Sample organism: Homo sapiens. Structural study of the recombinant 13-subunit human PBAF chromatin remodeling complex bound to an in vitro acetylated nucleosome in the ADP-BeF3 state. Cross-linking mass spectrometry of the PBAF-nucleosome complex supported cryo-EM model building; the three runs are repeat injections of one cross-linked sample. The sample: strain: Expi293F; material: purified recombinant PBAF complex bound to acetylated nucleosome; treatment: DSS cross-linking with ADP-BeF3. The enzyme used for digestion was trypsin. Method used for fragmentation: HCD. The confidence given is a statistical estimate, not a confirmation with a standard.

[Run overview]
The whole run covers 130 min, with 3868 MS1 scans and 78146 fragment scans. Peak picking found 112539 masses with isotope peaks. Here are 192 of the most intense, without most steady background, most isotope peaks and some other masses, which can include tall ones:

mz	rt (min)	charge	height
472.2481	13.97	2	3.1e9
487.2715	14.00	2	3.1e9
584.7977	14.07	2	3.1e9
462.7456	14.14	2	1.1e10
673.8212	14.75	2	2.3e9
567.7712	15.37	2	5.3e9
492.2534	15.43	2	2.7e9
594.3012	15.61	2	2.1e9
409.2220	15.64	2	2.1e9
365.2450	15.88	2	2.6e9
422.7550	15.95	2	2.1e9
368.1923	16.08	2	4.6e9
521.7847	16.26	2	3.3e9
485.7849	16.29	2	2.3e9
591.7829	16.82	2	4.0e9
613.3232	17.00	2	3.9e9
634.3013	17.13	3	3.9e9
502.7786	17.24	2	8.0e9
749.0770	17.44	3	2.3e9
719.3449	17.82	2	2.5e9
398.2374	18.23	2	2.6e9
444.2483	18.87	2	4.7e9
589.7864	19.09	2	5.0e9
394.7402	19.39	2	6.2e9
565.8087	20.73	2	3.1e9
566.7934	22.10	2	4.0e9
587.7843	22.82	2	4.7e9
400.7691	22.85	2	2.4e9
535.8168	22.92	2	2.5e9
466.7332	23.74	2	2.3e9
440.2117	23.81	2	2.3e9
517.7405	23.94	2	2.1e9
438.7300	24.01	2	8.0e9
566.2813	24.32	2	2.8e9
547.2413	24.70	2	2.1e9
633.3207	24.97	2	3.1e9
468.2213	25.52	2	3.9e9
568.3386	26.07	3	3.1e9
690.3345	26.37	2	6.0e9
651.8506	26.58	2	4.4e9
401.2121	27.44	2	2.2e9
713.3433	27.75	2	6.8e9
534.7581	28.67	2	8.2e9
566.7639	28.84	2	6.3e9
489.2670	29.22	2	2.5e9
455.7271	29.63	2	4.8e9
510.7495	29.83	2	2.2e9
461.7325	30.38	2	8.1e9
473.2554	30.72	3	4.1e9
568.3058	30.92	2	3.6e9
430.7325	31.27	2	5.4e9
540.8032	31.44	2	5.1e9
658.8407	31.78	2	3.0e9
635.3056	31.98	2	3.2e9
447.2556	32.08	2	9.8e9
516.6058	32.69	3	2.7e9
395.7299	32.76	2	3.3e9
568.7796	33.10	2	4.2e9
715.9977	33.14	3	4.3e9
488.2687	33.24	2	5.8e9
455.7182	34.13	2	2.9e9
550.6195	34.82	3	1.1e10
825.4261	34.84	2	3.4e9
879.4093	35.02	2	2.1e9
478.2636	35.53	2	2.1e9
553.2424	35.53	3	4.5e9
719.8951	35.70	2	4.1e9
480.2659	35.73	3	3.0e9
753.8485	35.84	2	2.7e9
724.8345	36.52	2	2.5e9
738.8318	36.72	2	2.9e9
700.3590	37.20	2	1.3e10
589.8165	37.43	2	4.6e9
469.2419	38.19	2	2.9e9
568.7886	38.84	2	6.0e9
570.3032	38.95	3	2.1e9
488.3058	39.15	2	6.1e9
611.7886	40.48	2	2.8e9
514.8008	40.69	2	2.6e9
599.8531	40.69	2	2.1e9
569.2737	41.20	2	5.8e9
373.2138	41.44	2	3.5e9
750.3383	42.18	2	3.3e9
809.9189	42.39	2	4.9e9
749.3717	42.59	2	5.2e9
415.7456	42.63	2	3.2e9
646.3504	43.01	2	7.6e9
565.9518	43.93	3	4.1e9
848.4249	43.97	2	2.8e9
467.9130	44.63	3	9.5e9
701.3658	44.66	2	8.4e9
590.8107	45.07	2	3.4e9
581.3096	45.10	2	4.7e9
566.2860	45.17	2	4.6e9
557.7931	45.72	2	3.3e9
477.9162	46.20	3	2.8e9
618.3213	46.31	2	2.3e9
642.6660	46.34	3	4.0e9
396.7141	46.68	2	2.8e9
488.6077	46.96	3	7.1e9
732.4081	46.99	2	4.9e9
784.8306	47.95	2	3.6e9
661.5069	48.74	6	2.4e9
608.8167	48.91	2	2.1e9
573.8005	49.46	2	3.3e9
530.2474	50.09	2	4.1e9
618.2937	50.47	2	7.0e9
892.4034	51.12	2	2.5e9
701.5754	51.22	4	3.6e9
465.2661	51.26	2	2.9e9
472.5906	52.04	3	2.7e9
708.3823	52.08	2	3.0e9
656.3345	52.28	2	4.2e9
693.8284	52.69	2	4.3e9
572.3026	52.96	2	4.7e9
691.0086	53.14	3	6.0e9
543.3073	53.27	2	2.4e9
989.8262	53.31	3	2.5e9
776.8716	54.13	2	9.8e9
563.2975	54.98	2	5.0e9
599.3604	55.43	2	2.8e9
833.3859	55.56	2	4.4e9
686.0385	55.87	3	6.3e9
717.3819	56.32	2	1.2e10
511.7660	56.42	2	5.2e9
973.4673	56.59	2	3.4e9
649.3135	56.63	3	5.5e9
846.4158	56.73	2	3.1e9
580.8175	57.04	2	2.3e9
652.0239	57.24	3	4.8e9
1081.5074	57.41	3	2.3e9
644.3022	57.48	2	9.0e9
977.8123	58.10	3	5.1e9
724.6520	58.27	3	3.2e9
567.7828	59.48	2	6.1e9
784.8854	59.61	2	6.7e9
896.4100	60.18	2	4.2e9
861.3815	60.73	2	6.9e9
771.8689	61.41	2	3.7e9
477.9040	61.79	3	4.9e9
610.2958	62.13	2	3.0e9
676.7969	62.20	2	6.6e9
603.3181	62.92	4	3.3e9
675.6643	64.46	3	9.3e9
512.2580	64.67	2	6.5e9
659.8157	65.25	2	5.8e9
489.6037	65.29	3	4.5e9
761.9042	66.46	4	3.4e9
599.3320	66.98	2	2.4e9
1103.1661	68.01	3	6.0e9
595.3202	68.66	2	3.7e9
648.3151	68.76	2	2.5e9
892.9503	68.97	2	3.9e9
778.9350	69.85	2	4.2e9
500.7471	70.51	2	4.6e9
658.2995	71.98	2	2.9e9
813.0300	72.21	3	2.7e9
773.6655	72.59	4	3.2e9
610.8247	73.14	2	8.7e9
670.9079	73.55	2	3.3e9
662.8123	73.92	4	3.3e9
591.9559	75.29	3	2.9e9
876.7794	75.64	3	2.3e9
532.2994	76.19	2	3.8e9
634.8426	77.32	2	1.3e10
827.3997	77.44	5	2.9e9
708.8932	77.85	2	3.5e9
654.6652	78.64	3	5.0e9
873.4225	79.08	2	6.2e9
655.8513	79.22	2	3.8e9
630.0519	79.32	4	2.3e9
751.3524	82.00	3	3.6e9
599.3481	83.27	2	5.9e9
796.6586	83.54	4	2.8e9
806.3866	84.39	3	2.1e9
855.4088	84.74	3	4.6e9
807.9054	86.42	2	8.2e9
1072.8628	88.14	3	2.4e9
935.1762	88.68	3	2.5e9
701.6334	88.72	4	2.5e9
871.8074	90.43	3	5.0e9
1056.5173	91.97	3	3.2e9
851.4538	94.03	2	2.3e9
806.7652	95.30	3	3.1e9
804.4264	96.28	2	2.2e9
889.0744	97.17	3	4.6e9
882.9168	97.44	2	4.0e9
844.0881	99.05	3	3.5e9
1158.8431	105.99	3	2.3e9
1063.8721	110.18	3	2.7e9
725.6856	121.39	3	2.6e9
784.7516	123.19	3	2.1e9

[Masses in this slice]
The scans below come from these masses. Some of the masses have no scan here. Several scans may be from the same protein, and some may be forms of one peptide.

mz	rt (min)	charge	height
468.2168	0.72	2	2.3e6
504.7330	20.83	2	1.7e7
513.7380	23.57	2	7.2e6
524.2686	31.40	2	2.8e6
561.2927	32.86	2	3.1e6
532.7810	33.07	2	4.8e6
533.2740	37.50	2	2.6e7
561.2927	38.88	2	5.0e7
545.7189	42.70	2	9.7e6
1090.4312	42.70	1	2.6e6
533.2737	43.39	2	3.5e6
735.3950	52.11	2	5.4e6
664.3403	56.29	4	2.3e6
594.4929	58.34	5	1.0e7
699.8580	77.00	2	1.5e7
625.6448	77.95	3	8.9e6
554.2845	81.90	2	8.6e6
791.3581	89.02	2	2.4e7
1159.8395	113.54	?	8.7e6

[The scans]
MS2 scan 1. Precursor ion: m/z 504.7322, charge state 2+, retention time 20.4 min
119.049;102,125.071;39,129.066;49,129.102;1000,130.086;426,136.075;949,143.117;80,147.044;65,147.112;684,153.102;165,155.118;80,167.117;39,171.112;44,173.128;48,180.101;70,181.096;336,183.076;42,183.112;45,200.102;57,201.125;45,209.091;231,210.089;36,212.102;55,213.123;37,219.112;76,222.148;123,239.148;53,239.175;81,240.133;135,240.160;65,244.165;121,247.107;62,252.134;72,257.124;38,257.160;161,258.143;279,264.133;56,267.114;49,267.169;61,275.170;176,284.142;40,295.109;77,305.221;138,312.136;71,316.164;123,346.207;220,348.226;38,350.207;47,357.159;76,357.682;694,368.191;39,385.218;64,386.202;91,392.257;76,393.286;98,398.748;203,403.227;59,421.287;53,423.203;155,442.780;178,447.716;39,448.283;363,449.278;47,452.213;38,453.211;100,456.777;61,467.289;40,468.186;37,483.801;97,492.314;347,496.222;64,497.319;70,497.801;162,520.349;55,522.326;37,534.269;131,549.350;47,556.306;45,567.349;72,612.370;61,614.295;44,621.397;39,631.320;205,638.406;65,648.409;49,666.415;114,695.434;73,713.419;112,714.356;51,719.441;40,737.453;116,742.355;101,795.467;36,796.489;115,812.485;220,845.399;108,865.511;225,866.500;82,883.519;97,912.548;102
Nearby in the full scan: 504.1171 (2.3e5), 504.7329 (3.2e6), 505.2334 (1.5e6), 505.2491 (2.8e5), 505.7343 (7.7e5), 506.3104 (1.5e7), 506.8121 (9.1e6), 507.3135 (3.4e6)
Best match: YMT(-h2o)PMQQK, probability 0.90
Protein: Protein polybromo-1 (PBRM1, Q86U86)
Identified fragments: 129.102 (y1-H2O) | 130.086 (y1-NH3) | 136.075 (Imm-Y) | 147.112 (y1) | 257.160 (y2-H2O) | 258.143 (y2-NH3) | 267.114 (a2) | 275.170 (y2) | 295.109 (b2) | 312.136 (internal MT(-h2o)P) | 316.164 (y5²⁺) | 357.159 (internal PMQ) | 357.682 (y6²⁺) | 385.218 (y3-H2O) | 386.202 (y3-NH3) | 403.227 (y3) | 423.203 (y7²⁺) | 496.222 (parent-NH3²⁺) | 534.269 (y4) | 614.295 (y5-NH3) | 631.320 (y5) | 714.356 (y6) | 845.399 (y7)

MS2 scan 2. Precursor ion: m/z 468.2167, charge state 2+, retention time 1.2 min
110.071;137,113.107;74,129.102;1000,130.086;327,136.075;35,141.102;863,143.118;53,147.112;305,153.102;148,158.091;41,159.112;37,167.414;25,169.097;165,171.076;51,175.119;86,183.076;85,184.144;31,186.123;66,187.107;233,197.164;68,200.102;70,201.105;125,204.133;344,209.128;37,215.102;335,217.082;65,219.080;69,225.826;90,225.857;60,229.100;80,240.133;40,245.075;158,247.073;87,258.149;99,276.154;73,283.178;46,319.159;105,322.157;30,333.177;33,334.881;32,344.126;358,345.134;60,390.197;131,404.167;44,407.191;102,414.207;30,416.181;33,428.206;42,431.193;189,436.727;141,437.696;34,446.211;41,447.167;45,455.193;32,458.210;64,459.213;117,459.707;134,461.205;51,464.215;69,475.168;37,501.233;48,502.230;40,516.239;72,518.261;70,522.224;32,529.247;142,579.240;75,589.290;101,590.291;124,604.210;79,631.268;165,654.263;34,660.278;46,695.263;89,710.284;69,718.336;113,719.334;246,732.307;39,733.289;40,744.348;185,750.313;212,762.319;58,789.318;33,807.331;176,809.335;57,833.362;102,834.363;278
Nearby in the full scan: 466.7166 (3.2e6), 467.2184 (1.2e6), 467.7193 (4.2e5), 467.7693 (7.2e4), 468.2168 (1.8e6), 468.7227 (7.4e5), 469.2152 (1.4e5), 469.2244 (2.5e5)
Best match: KPMDM(cam)EK, probability 0.25 or K(cam)PMDMEK, probability 0.20 or KPMD(cam)MEK, probability 0.15 or (cam)-KPMDMEK, probability 0.05 or something else, probability 0.35
These differ only in where the modification sits.
Protein: Protein polybromo-1 (PBRM1, Q86U86), if the peptide is right
Identified fragments (top candidate): 129.102 (y1-H2O) | 130.086 (y1-NH3) | 147.112 (y1) | 209.128 (b2-NH3) | 276.154 (y2) | 404.167 (y6²⁺) | 446.211 (y3-H2O) | 455.193 (b4-NH3) | 459.213 (parent-H2O²⁺) | 459.707 (parent-NH3²⁺) | 464.215 (y3) | 579.240 (y4) | 660.278 (b5) | 710.284 (y5) | 789.318 (b6) | 807.331 (y6)

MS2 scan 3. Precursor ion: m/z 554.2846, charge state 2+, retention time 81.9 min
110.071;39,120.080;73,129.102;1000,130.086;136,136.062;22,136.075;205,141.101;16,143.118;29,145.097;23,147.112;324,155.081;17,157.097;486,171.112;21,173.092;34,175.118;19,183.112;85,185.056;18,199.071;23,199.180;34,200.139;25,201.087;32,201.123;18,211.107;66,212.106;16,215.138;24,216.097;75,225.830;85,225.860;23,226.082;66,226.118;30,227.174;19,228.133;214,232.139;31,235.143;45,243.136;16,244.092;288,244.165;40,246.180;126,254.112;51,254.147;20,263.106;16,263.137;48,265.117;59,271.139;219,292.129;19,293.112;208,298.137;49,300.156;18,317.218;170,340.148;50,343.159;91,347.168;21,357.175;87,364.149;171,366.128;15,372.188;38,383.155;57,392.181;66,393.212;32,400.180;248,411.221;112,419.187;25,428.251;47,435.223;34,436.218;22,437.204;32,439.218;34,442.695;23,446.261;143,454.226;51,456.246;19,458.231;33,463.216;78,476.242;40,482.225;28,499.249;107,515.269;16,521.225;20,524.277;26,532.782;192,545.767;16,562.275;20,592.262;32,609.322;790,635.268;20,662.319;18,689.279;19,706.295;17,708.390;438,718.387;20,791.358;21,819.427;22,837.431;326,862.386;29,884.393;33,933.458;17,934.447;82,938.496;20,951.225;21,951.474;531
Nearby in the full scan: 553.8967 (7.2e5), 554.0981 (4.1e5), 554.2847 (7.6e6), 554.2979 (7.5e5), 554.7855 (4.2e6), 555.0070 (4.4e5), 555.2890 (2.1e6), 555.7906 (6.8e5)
Best match: (carb)-LNEVYEAVK, probability 0.75 or something else, probability 0.25
Protein: Protein polybromo-1 (PBRM1, Q86U86), if the peptide is right
Identified fragments: 129.102 (a1) | 130.086 (y1-NH3) | 136.075 (Imm-Y) | 143.118 (internal AV-CO) | 147.112 (y1) | 157.097 (b1) | 171.112 (internal AV) | 173.092 (internal EA-CO) | 201.087 (internal EA) | 216.097 (internal NE-CO) | 226.082 (internal NE-H2O) | 235.143 (internal VY-CO) | 244.092 (internal NE) | 246.180 (y2) | 254.112 (b2-NH3) | 263.137 (internal VY) | 265.117 (internal YE-CO) | 271.139 (b2) | 293.112 (internal YE) | 300.156 (internal EAV) | 317.218 (y3) | 343.159 (internal NEV) | 364.149 (internal YEA) | 372.188 (a3) | 383.155 (b3-NH3) | 392.181 (internal EVY) | 400.180 (b3) | 428.251 (y4-H2O) | 446.261 (y4) | 463.216 (internal VYEA) | 476.242 (y8²⁺) | 482.225 (b4-NH3) | 499.249 (b4) | 521.225 (internal EVYE) | 545.767 (parent-NH3²⁺) | 609.322 (y5) | 708.390 (y6) | 791.358 (b6) | 819.427 (y7-H2O) | 837.431 (y7) | 862.386 (b7) | 933.458 (y8-H2O) | 934.447 (y8-NH3) | 951.474 (y8)

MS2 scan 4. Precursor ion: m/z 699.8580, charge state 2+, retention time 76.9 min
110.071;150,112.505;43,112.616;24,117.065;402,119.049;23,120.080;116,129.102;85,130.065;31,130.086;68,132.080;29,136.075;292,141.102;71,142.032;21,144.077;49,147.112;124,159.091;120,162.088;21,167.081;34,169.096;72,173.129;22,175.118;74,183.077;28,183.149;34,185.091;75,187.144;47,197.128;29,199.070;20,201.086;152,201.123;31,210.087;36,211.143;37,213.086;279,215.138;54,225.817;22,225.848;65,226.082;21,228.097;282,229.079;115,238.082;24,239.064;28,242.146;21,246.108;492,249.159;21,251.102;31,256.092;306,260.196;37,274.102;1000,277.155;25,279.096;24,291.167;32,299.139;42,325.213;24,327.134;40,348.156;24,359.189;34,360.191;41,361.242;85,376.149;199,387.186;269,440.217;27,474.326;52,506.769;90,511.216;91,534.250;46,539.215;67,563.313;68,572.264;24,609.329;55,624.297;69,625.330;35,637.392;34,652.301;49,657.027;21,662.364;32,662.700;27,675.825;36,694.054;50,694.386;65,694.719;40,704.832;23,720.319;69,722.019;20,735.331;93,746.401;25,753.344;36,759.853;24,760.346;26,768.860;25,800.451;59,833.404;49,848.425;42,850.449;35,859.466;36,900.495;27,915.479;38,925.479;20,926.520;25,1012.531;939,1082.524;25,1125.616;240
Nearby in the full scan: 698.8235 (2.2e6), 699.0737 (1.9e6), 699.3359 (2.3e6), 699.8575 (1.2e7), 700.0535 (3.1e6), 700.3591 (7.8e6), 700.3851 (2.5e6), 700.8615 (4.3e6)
Best match: (cam)-SELPDYYLTIK, probability 0.55 or SE(cam)LPDYYLTIK, probability 0.20 or something else, probability 0.25
These differ only in where the modification sits.
Protein: Protein polybromo-1 (PBRM1, Q86U86), if the peptide is right
Identified fragments (top candidate): 117.065 (a1) | 129.102 (y1-H2O) | 130.086 (y1-NH3) | 136.075 (Imm-Y) | 147.112 (y1) | 183.149 (internal LP-CO) | 185.091 (internal PD-CO) | 187.144 (internal LT-CO) | 197.128 (internal LT-H2O) | 211.143 (internal LP) | 213.086 (internal PD) | 215.138 (internal LT) | 246.108 (a2) | 249.159 (internal YL-CO) | 251.102 (internal DY-CO) | 256.092 (b2-H2O) | 260.196 (y2) | 274.102 (b2) | 277.155 (internal YL) | 279.096 (internal DY) | 299.139 (internal YY-CO) | 327.134 (internal YY) | 359.189 (a3) | 361.242 (y3) | 376.149 (internal PDY) | 387.186 (b3) | 440.217 (internal YYL) | 474.326 (y4) | 506.769 (y8²⁺) | 539.215 (internal PDYY) | 563.313 (y9²⁺) | 637.392 (y5) | 753.344 (internal PDYYLT) | 800.451 (y6) | 915.479 (y7) | 1012.531 (y8) | 1125.616 (y9)

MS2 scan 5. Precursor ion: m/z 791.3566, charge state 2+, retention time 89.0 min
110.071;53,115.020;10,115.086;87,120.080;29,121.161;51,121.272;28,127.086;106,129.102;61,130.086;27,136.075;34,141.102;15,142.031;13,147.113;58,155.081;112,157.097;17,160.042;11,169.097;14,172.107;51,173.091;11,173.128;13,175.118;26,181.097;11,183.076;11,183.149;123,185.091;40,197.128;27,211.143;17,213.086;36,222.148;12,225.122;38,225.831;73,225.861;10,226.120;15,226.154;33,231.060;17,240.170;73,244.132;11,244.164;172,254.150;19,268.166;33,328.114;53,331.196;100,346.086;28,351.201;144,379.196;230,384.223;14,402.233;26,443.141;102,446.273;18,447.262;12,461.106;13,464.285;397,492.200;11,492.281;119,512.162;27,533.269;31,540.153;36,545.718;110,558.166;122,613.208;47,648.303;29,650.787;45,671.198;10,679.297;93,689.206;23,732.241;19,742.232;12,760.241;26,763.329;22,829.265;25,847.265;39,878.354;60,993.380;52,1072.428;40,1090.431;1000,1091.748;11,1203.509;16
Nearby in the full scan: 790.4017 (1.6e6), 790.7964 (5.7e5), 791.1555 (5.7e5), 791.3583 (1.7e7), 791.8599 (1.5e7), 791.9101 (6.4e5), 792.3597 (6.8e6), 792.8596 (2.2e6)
Best match: (pyro)-ELGPLPDDDDMASPK, probability 0.75 or something else, probability 0.25
Protein: Protein polybromo-1 (PBRM1, Q86U86), if the peptide is right
Identified fragments: 127.086 (internal GP-CO) | 129.102 (y1-H2O) | 130.086 (y1-NH3) | 147.113 (y1) | 155.081 (internal GP) | 157.097 (internal SP-CO) | 183.149 (internal PL-CO) | 185.091 (internal SP) | 197.128 (a2) | 211.143 (internal PL) | 213.086 (internal PD) | 225.122 (b2) | 226.154 (y2-H2O) | 231.060 (internal DD) | 244.164 (y2) | 254.150 (a3) | 268.166 (internal LGP) | 328.114 (internal PDD) | 331.196 (y3) | 346.086 (internal DDD) | 351.201 (a4) | 379.196 (b4) | 384.223 (y4-H2O) | 402.233 (y4) | 443.141 (internal PDDD) | 464.285 (a5) | 492.281 (b5) | 533.269 (y5) | 545.718 (y10²⁺) | 558.166 (internal PDDDD) | 648.303 (y6) | 650.787 (y12²⁺) | 679.297 (y13²⁺) | 689.206 (internal PDDDDM) | 763.329 (y7) | 878.354 (y8) | 993.380 (y9) | 1072.428 (y10-H2O) | 1090.431 (y10) | 1203.509 (y11)

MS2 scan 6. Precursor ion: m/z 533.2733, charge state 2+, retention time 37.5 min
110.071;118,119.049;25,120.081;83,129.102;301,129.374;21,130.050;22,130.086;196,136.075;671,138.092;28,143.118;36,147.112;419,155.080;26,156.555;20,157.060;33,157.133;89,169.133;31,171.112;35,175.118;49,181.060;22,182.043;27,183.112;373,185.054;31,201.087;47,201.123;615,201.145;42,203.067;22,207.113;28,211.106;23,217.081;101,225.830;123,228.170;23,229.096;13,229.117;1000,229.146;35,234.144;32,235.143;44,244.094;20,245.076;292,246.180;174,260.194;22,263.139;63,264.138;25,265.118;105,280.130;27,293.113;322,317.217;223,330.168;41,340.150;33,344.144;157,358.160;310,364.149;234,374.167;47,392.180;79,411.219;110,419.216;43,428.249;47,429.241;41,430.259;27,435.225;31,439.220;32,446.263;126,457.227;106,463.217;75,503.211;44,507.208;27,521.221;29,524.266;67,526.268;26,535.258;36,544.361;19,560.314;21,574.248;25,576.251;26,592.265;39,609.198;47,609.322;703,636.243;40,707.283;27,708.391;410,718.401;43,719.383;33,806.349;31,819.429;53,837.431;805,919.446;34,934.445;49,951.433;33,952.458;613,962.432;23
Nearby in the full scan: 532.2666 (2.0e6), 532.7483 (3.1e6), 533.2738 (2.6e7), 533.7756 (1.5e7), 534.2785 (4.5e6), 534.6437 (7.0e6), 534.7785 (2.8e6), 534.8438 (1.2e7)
Best match: LN(deam)EVYEAVK, probability 0.99
Protein: Protein polybromo-1 (PBRM1, Q86U86)
Identified fragments: 129.102 (y1-H2O) | 130.086 (y1-NH3) | 136.075 (Imm-Y) | 143.118 (internal AV-CO) | 147.112 (y1) | 171.112 (internal AV) | 201.087 (internal EA) | 201.123 (a2) | 211.106 (b2-H2O) | 217.081 (internal N(deam)E-CO) | 228.170 (y2-H2O) | 229.117 (b2) | 235.143 (internal VY-CO) | 245.076 (internal N(deam)E) | 246.180 (y2) | 263.139 (internal VY) | 265.118 (internal YE-CO) | 293.113 (internal YE) | 317.217 (y3) | 330.168 (a3) | 340.150 (b3-H2O) | 344.144 (internal N(deam)EV) | 358.160 (b3) | 364.149 (internal YEA) | 374.167 (internal EVY-H2O) | 392.180 (internal EVY) | 419.216 (y7²⁺) | 428.249 (y4-H2O) | 439.220 (b4-H2O) | 446.263 (y4) | 457.227 (b4) | 463.217 (internal VYEA) | 507.208 (internal N(deam)EVY) | 521.221 (internal EVYE) | 524.266 (parent-H2O²⁺) | 609.322 (y5) | 708.391 (y6) | 819.429 (y7-H2O) | 837.431 (y7) | 919.446 (b8) | 934.445 (y8-H2O) | 952.458 (y8)

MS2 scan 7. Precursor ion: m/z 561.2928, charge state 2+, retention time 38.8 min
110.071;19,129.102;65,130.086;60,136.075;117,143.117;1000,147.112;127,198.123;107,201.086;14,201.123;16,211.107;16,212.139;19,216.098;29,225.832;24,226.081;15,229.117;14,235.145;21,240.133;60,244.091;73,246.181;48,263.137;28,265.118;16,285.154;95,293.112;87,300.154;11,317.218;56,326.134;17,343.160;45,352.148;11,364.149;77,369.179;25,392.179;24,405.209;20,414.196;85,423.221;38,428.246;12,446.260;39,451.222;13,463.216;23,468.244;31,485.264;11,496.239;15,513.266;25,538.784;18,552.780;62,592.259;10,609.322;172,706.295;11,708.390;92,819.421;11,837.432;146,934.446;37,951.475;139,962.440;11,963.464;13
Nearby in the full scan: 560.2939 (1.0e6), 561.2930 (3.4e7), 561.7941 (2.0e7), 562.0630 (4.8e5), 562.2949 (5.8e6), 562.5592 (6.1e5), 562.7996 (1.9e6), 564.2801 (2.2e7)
Compared with scan 6, this peptide measures about 56.04 Da heavier. The peaks in common include scan 6's y1, y2, y3, y4, y5, y6 and y7. Moved by the same mass: that scan's b2 to 285.154, b3 to 414.196, b4 to 513.266.
Best match: (cam)-LNEVYEAVK, probability 0.85 or something else, probability 0.15
Protein: Protein polybromo-1 (PBRM1, Q86U86)
Identified fragments: 129.102 (y1-H2O) | 130.086 (y1-NH3) | 136.075 (Imm-Y) | 143.117 (a1) | 147.112 (y1) | 201.086 (internal EA) | 201.123 (internal EV-CO) | 211.107 (internal EV-H2O) | 216.098 (internal NE-CO) | 226.081 (internal NE-H2O) | 229.117 (internal EV) | 235.145 (internal VY-CO) | 244.091 (internal NE) | 246.181 (y2) | 263.137 (internal VY) | 265.118 (internal YE-CO) | 285.154 (b2) | 293.112 (internal YE) | 300.154 (internal EAV) | 317.218 (y3) | 343.160 (internal NEV) | 364.149 (internal YEA) | 392.179 (internal EVY) | 414.196 (b3) | 428.246 (y4-H2O) | 446.260 (y4) | 463.216 (internal VYEA) | 496.239 (b4-NH3) | 513.266 (b4) | 552.780 (parent-NH3²⁺) | 609.322 (y5) | 708.390 (y6) | 819.421 (y7-H2O) | 837.432 (y7) | 934.446 (y8-NH3) | 951.475 (y8)

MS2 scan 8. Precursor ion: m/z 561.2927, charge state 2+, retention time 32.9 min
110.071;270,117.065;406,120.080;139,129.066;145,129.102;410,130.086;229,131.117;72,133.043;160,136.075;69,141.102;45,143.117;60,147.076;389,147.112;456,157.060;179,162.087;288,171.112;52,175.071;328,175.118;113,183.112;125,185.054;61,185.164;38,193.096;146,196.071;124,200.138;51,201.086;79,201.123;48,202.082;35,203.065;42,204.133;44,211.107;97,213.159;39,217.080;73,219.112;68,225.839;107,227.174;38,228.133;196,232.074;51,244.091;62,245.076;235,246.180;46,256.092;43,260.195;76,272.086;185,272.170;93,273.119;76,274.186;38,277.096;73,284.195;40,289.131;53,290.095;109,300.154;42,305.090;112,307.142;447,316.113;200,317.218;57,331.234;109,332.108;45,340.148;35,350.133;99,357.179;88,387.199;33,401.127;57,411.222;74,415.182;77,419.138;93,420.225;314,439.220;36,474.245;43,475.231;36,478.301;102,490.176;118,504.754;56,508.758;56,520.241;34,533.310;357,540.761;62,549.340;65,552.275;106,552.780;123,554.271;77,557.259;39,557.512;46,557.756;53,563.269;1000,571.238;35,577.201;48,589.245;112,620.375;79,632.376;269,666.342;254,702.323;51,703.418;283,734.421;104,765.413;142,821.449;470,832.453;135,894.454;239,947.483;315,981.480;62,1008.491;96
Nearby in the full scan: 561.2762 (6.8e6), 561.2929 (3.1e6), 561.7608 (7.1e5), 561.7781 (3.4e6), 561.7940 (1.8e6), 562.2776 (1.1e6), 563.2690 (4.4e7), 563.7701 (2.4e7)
The same precursor as scan 7, but 6 min earlier. A modification may sit on another residue here, which would move the fragments between the two sites. Shared peaks include scan 7's y1, y2 and y3.
Best match: LNEVYE(cam)AVK, probability 0.75 or something else, probability 0.25
Protein: Protein polybromo-1 (PBRM1, Q86U86), if the peptide is right
Identified fragments: 129.102 (y1-H2O) | 130.086 (y1-NH3) | 136.075 (Imm-Y) | 147.112 (y1) | 200.138 (a2) | 211.107 (b2-NH3) | 228.133 (b2) | 246.180 (y2) | 317.218 (y3) | 340.148 (b3-NH3) | 357.179 (b3) | 439.220 (b4-NH3) | 504.754 (y8²⁺) | 552.780 (parent-NH3²⁺) | 666.342 (y5) | 765.413 (y6) | 894.454 (y7) | 1008.491 (y8)

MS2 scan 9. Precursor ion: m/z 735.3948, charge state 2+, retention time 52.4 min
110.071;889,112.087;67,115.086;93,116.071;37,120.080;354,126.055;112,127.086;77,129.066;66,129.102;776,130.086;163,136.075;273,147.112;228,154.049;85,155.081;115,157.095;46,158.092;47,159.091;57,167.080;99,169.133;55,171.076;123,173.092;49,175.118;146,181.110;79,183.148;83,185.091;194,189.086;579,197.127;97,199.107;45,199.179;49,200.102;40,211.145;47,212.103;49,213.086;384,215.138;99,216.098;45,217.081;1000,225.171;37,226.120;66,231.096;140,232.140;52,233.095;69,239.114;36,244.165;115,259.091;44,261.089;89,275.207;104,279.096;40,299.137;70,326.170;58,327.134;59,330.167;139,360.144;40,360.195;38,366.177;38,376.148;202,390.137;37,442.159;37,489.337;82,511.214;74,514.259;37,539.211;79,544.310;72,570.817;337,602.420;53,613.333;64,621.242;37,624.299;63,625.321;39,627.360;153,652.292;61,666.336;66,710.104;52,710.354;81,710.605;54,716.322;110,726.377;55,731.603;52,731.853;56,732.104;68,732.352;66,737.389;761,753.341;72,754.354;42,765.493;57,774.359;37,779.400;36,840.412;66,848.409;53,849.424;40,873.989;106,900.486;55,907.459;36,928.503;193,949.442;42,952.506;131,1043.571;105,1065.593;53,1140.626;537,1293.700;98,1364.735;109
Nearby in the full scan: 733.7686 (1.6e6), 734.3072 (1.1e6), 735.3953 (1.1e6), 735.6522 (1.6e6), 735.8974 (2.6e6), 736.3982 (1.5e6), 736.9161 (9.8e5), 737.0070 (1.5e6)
Best match: SELPDYYLTIKK, probability 0.99
Protein: Protein polybromo-1 (PBRM1, Q86U86)
Identified fragments: 129.102 (y1-H2O) | 130.086 (y1-NH3) | 136.075 (Imm-Y) | 147.112 (y1) | 189.086 (a2) | 217.081 (b2) | 275.207 (y2) | 326.170 (internal LPD) | 330.167 (b3) | 376.148 (internal PDY) | 442.159 (internal DYY) | 489.337 (y4) | 539.211 (internal PDYY) | 570.817 (y9²⁺) | 602.420 (y5) | 627.360 (y10²⁺) | 652.292 (internal PDYYL) | 753.341 (internal PDYYLT) | 1043.571 (y8) | 1140.626 (y9) | 1364.735 (y11-H2O)

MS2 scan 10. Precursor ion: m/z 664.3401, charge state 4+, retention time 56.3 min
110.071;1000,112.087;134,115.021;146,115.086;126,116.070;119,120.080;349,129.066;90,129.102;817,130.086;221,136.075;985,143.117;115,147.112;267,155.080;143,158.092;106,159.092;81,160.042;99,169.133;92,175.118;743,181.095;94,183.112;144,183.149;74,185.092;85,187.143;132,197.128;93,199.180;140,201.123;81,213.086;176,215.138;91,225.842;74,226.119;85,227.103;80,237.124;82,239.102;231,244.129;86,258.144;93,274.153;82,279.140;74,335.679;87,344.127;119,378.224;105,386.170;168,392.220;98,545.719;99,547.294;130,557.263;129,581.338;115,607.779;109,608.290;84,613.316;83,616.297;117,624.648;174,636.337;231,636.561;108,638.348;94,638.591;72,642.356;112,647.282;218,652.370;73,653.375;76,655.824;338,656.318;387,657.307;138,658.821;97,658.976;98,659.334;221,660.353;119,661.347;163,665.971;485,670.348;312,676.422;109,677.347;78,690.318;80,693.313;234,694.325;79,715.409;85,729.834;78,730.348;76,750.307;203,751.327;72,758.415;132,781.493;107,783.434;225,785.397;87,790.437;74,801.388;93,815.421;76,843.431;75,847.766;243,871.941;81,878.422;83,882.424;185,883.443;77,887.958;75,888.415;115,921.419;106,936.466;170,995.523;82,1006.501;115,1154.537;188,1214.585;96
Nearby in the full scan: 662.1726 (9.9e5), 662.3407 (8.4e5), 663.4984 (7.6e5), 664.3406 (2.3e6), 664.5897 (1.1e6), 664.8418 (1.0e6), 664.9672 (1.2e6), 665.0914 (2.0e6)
Best match: LPSRSELPDYYLTIKKPMDMEK, probability 0.90
Protein: Protein polybromo-1 (PBRM1, Q86U86)
Identified fragments: 112.087 (Imm-R-NH3) | 129.102 (y1-H2O) | 130.086 (y1-NH3) | 136.075 (Imm-Y) | 147.112 (y1) | 183.149 (a2) | 258.144 (y2-H2O) | 335.679 (b6²⁺) | 344.127 (internal PMD) | 392.220 (b7²⁺) | 624.648 (y15³⁺) | 642.356 (a6) | 670.348 (b6) | 750.307 (y6) | 783.434 (b7) | 815.421 (y20³⁺) | 847.766 (y21³⁺) | 878.422 (y7) | 887.958 (y14²⁺) | 936.466 (y15²⁺) | 995.523 (b9) | 1006.501 (y8)

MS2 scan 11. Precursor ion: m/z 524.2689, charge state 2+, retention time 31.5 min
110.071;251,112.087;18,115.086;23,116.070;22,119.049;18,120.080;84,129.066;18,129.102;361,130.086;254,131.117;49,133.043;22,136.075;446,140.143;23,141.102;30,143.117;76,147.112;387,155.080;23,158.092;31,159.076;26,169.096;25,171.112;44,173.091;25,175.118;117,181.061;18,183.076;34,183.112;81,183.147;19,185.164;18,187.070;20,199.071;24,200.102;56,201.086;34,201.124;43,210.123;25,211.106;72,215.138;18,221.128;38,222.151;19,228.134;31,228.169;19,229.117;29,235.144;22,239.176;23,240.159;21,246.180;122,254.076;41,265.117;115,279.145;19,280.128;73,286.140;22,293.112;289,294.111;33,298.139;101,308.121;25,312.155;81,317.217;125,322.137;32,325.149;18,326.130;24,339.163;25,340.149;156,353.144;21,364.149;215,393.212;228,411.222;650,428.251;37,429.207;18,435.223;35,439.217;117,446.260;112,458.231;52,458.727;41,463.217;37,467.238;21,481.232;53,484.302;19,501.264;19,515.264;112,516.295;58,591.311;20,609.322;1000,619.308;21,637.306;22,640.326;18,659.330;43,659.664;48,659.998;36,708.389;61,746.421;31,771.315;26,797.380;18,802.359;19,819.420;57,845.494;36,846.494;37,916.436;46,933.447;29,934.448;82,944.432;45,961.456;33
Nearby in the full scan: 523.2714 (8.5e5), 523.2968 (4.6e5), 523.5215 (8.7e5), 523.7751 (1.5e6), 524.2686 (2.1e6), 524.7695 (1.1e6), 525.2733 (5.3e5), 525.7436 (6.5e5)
Against scan 7, the neutral mass is about 74.05 Da lighter. Shared peaks include that scan's y1, y2, y3, y4, y5 and y6. Moved by the same mass: that scan's b2 to 211.106, b3 to 340.149, b4 to 439.217.
Best match: LN(-nh3)EVYEAVK, probability 0.75 or something else, probability 0.25
Protein: Protein polybromo-1 (PBRM1, Q86U86), if the peptide is right
Identified fragments: 129.102 (y1-H2O) | 130.086 (y1-NH3) | 136.075 (Imm-Y) | 143.117 (internal AV-CO) | 147.112 (y1) | 171.112 (internal AV) | 173.091 (internal EA-CO) | 183.076 (internal EA-H2O) | 183.112 (a2) | 201.086 (internal EA) | 201.124 (internal EV-CO) | 211.106 (b2) | 228.169 (y2-H2O) | 229.117 (internal EV) | 246.180 (y2) | 265.117 (internal YE-CO) | 293.112 (internal YE) | 308.121 (internal N(-nh3)EV-H2O) | 312.155 (a3) | 317.217 (y3) | 322.137 (b3-H2O) | 326.130 (internal N(-nh3)EV) | 340.149 (b3) | 364.149 (internal YEA) | 411.222 (a4) | 428.251 (y4-H2O) | 439.217 (b4) | 446.260 (y4) | 458.727 (y8-H2O²⁺) | 463.217 (internal VYEA) | 515.264 (parent-H2O²⁺) | 591.311 (y5-H2O) | 609.322 (y5) | 708.389 (y6) | 802.359 (b7) | 819.420 (y7-H2O) | 916.436 (y8-H2O) | 934.448 (y8)

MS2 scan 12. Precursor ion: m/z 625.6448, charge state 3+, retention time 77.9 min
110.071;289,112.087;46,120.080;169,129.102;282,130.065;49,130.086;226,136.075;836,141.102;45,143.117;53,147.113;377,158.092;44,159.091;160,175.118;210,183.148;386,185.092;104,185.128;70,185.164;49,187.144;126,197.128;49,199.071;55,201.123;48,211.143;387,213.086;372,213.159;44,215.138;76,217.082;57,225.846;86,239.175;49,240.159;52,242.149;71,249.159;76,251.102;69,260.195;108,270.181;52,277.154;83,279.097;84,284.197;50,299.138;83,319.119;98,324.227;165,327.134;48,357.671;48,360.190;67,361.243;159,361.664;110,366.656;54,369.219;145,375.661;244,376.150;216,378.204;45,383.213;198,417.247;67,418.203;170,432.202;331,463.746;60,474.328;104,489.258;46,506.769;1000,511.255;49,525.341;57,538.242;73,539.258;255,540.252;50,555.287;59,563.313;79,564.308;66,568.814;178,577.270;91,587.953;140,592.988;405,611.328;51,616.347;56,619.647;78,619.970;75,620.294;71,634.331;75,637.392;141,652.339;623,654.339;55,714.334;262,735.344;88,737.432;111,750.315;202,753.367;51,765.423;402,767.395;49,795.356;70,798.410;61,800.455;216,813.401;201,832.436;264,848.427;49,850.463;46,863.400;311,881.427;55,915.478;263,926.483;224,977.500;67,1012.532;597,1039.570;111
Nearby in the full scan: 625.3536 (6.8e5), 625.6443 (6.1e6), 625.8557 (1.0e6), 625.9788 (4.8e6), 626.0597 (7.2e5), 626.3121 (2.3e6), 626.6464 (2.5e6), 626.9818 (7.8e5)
Best match: LPSRS(ph)ELPDYYLTIK, probability 0.55 or LPS(ph)RSELPDYYLTIK, probability 0.45
These differ only in where the modification sits.
Protein: Protein polybromo-1 (PBRM1, Q86U86)
Identified fragments (top candidate): 112.087 (Imm-R-NH3) | 129.102 (y1-H2O) | 130.086 (y1-NH3) | 136.075 (Imm-Y) | 147.113 (y1) | 183.148 (a2) | 185.092 (internal PS) | 187.144 (internal LT-CO) | 197.128 (internal LT-H2O) | 211.143 (b2) | 213.086 (internal PD) | 215.138 (internal LT) | 249.159 (internal YL-CO) | 251.102 (internal DY-CO) | 260.195 (y2) | 270.181 (a3) | 277.154 (internal YL) | 279.097 (internal DY) | 299.138 (internal YY-CO) | 327.134 (internal YY) | 360.190 (internal YLT-H2O) | 361.243 (y3) | 366.656 (b6-H2O²⁺) | 375.661 (b6²⁺) | 376.150 (internal PDY) | 378.204 (internal YLT) | 383.213 (b7-H3PO4²⁺) | 432.202 (b7²⁺) | 474.328 (y4) | 489.258 (b9-H3PO4²⁺) | 506.769 (y8²⁺) | 538.242 (b9²⁺) | 563.313 (y9²⁺) | 587.953 (y14³⁺) | 592.988 (parent-H3PO4³⁺) | 619.647 (parent-H2O³⁺) | 619.970 (parent-NH3³⁺) | 637.392 (y5) | 652.339 (b6-H3PO4) | 750.315 (b6) | 765.423 (b7-H3PO4) | 800.455 (y6) | 832.436 (y14-H3PO4²⁺) | 863.400 (b7) | 881.427 (y14²⁺) | 915.478 (y7) | 977.500 (b9-H3PO4) | 1012.532 (y8)

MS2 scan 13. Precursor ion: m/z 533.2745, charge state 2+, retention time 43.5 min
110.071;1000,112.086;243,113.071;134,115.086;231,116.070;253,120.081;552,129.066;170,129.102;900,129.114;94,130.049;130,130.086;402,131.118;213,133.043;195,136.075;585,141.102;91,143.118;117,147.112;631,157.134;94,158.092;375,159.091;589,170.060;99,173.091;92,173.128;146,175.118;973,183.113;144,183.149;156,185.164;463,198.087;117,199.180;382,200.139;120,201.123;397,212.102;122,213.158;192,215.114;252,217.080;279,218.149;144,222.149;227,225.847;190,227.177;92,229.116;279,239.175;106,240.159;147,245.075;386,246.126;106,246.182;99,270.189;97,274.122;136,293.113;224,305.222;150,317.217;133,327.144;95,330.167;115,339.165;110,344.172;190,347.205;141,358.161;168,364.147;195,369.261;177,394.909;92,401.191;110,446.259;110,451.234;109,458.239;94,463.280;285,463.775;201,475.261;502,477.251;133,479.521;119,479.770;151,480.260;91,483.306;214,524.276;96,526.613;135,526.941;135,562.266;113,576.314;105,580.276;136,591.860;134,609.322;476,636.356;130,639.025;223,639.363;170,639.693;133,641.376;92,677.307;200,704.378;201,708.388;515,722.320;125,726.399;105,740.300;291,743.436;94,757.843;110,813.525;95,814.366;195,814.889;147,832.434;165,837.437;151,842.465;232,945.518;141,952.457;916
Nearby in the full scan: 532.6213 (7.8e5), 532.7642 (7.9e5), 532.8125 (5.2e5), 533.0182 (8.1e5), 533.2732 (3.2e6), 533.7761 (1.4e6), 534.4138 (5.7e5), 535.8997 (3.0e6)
The same precursor as scan 6, but 6 min later. Shared peaks include scan 6's y1, y2, y3, y4, y5, y6, y7 and y8.
Best match: LN(deam)EVYEAVK, probability 0.99
Protein: Protein polybromo-1 (PBRM1, Q86U86)
Identified fragments: 129.102 (y1-H2O) | 130.086 (y1-NH3) | 136.075 (Imm-Y) | 147.112 (y1) | 201.123 (a2) | 229.116 (b2) | 246.182 (y2) | 317.217 (y3) | 330.167 (a3) | 358.161 (b3) | 364.147 (internal YEA) | 446.259 (y4) | 524.276 (parent-H2O²⁺) | 609.322 (y5) | 708.388 (y6) | 837.437 (y7) | 952.457 (y8)

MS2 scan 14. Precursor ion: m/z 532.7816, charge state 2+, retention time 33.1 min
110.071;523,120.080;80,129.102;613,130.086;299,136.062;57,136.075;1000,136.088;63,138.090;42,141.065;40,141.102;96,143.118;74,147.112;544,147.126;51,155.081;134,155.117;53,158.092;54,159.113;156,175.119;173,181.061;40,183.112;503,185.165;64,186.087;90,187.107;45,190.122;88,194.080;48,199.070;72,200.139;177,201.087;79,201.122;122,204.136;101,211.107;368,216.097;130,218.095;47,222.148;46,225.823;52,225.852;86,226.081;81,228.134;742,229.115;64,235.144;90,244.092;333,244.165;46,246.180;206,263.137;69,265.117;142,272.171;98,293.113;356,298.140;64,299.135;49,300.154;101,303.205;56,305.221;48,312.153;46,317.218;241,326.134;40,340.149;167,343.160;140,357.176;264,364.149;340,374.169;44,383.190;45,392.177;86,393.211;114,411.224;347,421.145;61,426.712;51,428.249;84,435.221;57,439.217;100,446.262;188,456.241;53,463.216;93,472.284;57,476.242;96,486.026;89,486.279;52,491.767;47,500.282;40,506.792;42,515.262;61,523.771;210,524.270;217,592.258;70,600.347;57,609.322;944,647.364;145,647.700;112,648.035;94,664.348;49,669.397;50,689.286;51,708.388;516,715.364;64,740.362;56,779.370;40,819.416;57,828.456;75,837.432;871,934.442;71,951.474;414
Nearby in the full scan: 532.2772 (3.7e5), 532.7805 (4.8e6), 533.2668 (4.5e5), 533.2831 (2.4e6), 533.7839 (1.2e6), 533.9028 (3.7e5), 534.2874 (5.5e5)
Relative to scan 7, the neutral mass is about 57.02 Da lighter. The peaks in common include scan 7's y1, y2, y3, y4, y5, y6, y7 and y8. Shifted by that mass: scan 7's b2 to 228.134, b3 to 357.176, b4 to 456.241.
Best match: LNEVYEAVK, probability 0.99
Protein: Protein polybromo-1 (PBRM1, Q86U86)
Identified fragments: 129.102 (y1-H2O) | 130.086 (y1-NH3) | 136.075 (Imm-Y) | 147.112 (y1) | 200.139 (a2) | 201.087 (internal EA) | 201.122 (internal EV-CO) | 211.107 (b2-NH3) | 216.097 (internal NE-CO) | 226.081 (internal NE-H2O) | 228.134 (b2) | 229.115 (internal EV) | 235.144 (internal VY-CO) | 244.092 (internal NE) | 246.180 (y2) | 263.137 (internal VY) | 265.117 (internal YE-CO) | 293.113 (internal YE) | 300.154 (internal EAV) | 317.218 (y3) | 340.149 (b3-NH3) | 343.160 (internal NEV) | 357.176 (b3) | 364.149 (internal YEA) | 374.169 (internal EVY-H2O) | 392.177 (internal EVY) | 428.249 (y4-H2O) | 439.217 (b4-NH3) | 446.262 (y4) | 456.241 (b4) | 463.216 (internal VYEA) | 476.242 (y8²⁺) | 524.270 (parent-NH3²⁺) | 609.322 (y5) | 708.388 (y6) | 819.416 (y7-H2O) | 837.432 (y7) | 934.442 (y8-NH3) | 951.474 (y8)

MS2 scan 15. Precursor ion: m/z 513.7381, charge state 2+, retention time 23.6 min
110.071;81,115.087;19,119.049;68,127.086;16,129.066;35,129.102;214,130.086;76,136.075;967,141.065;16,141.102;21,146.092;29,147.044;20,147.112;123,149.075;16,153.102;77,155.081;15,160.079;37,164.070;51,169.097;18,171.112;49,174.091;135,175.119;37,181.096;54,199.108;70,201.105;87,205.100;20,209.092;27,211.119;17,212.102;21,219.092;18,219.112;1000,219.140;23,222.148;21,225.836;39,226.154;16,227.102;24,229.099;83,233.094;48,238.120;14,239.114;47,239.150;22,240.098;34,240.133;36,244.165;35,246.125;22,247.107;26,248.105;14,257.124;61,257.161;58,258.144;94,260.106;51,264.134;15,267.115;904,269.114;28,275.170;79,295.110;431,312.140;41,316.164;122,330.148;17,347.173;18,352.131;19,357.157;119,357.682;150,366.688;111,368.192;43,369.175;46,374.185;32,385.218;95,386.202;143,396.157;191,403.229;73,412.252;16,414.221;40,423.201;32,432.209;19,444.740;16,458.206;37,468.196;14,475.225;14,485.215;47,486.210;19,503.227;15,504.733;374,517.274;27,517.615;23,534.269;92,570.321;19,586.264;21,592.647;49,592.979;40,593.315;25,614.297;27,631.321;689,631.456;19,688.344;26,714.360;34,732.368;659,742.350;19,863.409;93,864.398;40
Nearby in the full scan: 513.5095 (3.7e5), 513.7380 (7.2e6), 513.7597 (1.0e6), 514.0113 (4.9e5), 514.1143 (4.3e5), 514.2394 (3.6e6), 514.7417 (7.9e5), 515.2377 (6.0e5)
Relative to scan 1, this peptide measures about 18.01 Da heavier. Recurring here: scan 1's b2, y1, y2, y3, y4, y5 and y5²⁺. Shifted by that mass, divided by the ion's charge: that scan's y6 to 732.368, y6²⁺ to 366.688, y7 to 863.409, y7²⁺ to 432.209.
Best match: YMTPMQQK, probability 0.99
Protein: Protein polybromo-1 (PBRM1, Q86U86)
Identified fragments: 129.102 (y1-H2O) | 130.086 (y1-NH3) | 136.075 (Imm-Y) | 147.112 (y1) | 171.112 (internal TP-CO) | 181.096 (internal TP-H2O) | 199.108 (internal TP) | 201.105 (internal PM-CO) | 205.100 (internal MT-CO) | 229.099 (internal PM) | 233.094 (internal MT) | 257.124 (internal QQ) | 257.161 (y2-H2O) | 258.144 (y2-NH3) | 260.106 (internal MQ) | 267.115 (a2) | 275.170 (y2) | 295.110 (b2) | 316.164 (y5²⁺) | 330.148 (internal MTP) | 357.157 (internal PMQ) | 357.682 (y6-H2O²⁺) | 366.688 (y6²⁺) | 385.218 (y3-H2O) | 386.202 (y3-NH3) | 396.157 (b3) | 403.229 (y3) | 423.201 (y7-H2O²⁺) | 432.209 (y7²⁺) | 458.206 (internal TPMQ) | 485.215 (internal PMQQ) | 504.733 (parent-H2O²⁺) | 534.269 (y4) | 614.297 (y5-NH3) | 631.321 (y5) | 714.360 (y6-H2O) | 732.368 (y6) | 863.409 (y7)

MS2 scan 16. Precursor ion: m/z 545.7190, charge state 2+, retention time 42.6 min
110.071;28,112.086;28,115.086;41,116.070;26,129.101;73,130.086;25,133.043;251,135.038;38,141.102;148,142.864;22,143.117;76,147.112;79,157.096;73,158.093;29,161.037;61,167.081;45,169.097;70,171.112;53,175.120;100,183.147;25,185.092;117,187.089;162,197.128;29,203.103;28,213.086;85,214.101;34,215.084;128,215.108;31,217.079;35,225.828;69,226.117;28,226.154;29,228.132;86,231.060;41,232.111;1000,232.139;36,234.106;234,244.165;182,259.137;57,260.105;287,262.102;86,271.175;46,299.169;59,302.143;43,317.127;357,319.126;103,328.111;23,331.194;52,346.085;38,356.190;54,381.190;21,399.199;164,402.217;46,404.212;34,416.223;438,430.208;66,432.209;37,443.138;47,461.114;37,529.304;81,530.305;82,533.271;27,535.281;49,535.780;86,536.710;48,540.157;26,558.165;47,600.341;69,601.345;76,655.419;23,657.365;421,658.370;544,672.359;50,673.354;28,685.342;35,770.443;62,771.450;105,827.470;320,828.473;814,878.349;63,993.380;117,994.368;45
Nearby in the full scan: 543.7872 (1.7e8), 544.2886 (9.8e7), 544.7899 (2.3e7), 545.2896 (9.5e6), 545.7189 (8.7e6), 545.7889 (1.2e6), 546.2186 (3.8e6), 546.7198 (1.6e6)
Best match: PDDDDMASPK, probability 0.90
Protein: Protein polybromo-1 (PBRM1, Q86U86)
Identified fragments: 129.101 (y1-H2O) | 130.086 (y1-NH3) | 147.112 (y1) | 185.092 (a2) | 213.086 (b2) | 226.154 (y2-H2O) | 244.165 (y2) | 328.111 (b3) | 331.194 (y3) | 443.138 (b4) | 533.271 (y5) | 536.710 (parent-H2O²⁺) | 540.157 (b5-H2O) | 558.165 (b5) | 878.349 (y8) | 993.380 (y9)

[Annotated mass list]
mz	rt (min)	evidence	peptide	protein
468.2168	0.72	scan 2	KPMDM(cam)EK (only a guess)	PBRM1, if the peptide is right
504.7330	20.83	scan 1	YMT(-h2o)PMQQK	PBRM1
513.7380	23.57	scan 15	YMTPMQQK	PBRM1
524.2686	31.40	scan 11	LN(-nh3)EVYEAVK (uncertain)	PBRM1, if the peptide is right
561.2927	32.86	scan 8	LNEVYE(cam)AVK (uncertain)	PBRM1, if the peptide is right
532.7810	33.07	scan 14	LNEVYEAVK	PBRM1
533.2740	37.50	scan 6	LN(deam)EVYEAVK	PBRM1
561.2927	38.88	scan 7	(cam)-LNEVYEAVK	PBRM1
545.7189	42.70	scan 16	PDDDDMASPK	PBRM1
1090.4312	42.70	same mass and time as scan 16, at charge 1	PDDDDMASPK	PBRM1
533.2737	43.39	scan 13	LN(deam)EVYEAVK	PBRM1
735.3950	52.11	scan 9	SELPDYYLTIKK	PBRM1
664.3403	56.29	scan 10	LPSRSELPDYYLTIKKPMDMEK	PBRM1
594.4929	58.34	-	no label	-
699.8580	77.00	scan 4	(cam)-SELPDYYLTIK (uncertain)	PBRM1, if the peptide is right
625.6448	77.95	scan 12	LPSRS(ph)ELPDYYLTIK (site uncertain)	PBRM1
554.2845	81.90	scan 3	(carb)-LNEVYEAVK (uncertain)	PBRM1, if the peptide is right
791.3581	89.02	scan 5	(pyro)-ELGPLPDDDDMASPK (uncertain)	PBRM1, if the peptide is right
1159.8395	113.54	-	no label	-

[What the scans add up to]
- Scans 1, 6, 7, 9, 10, 12, 13, 14, 15 and 16: 6 peptides of Protein polybromo-1 (PBRM1, Q86U86). These scans cover residues 629-638, 654-670 and 687-708 of its 1689 residues. Scans 2, 3, 4, 5, 8 and 11 may belong here too.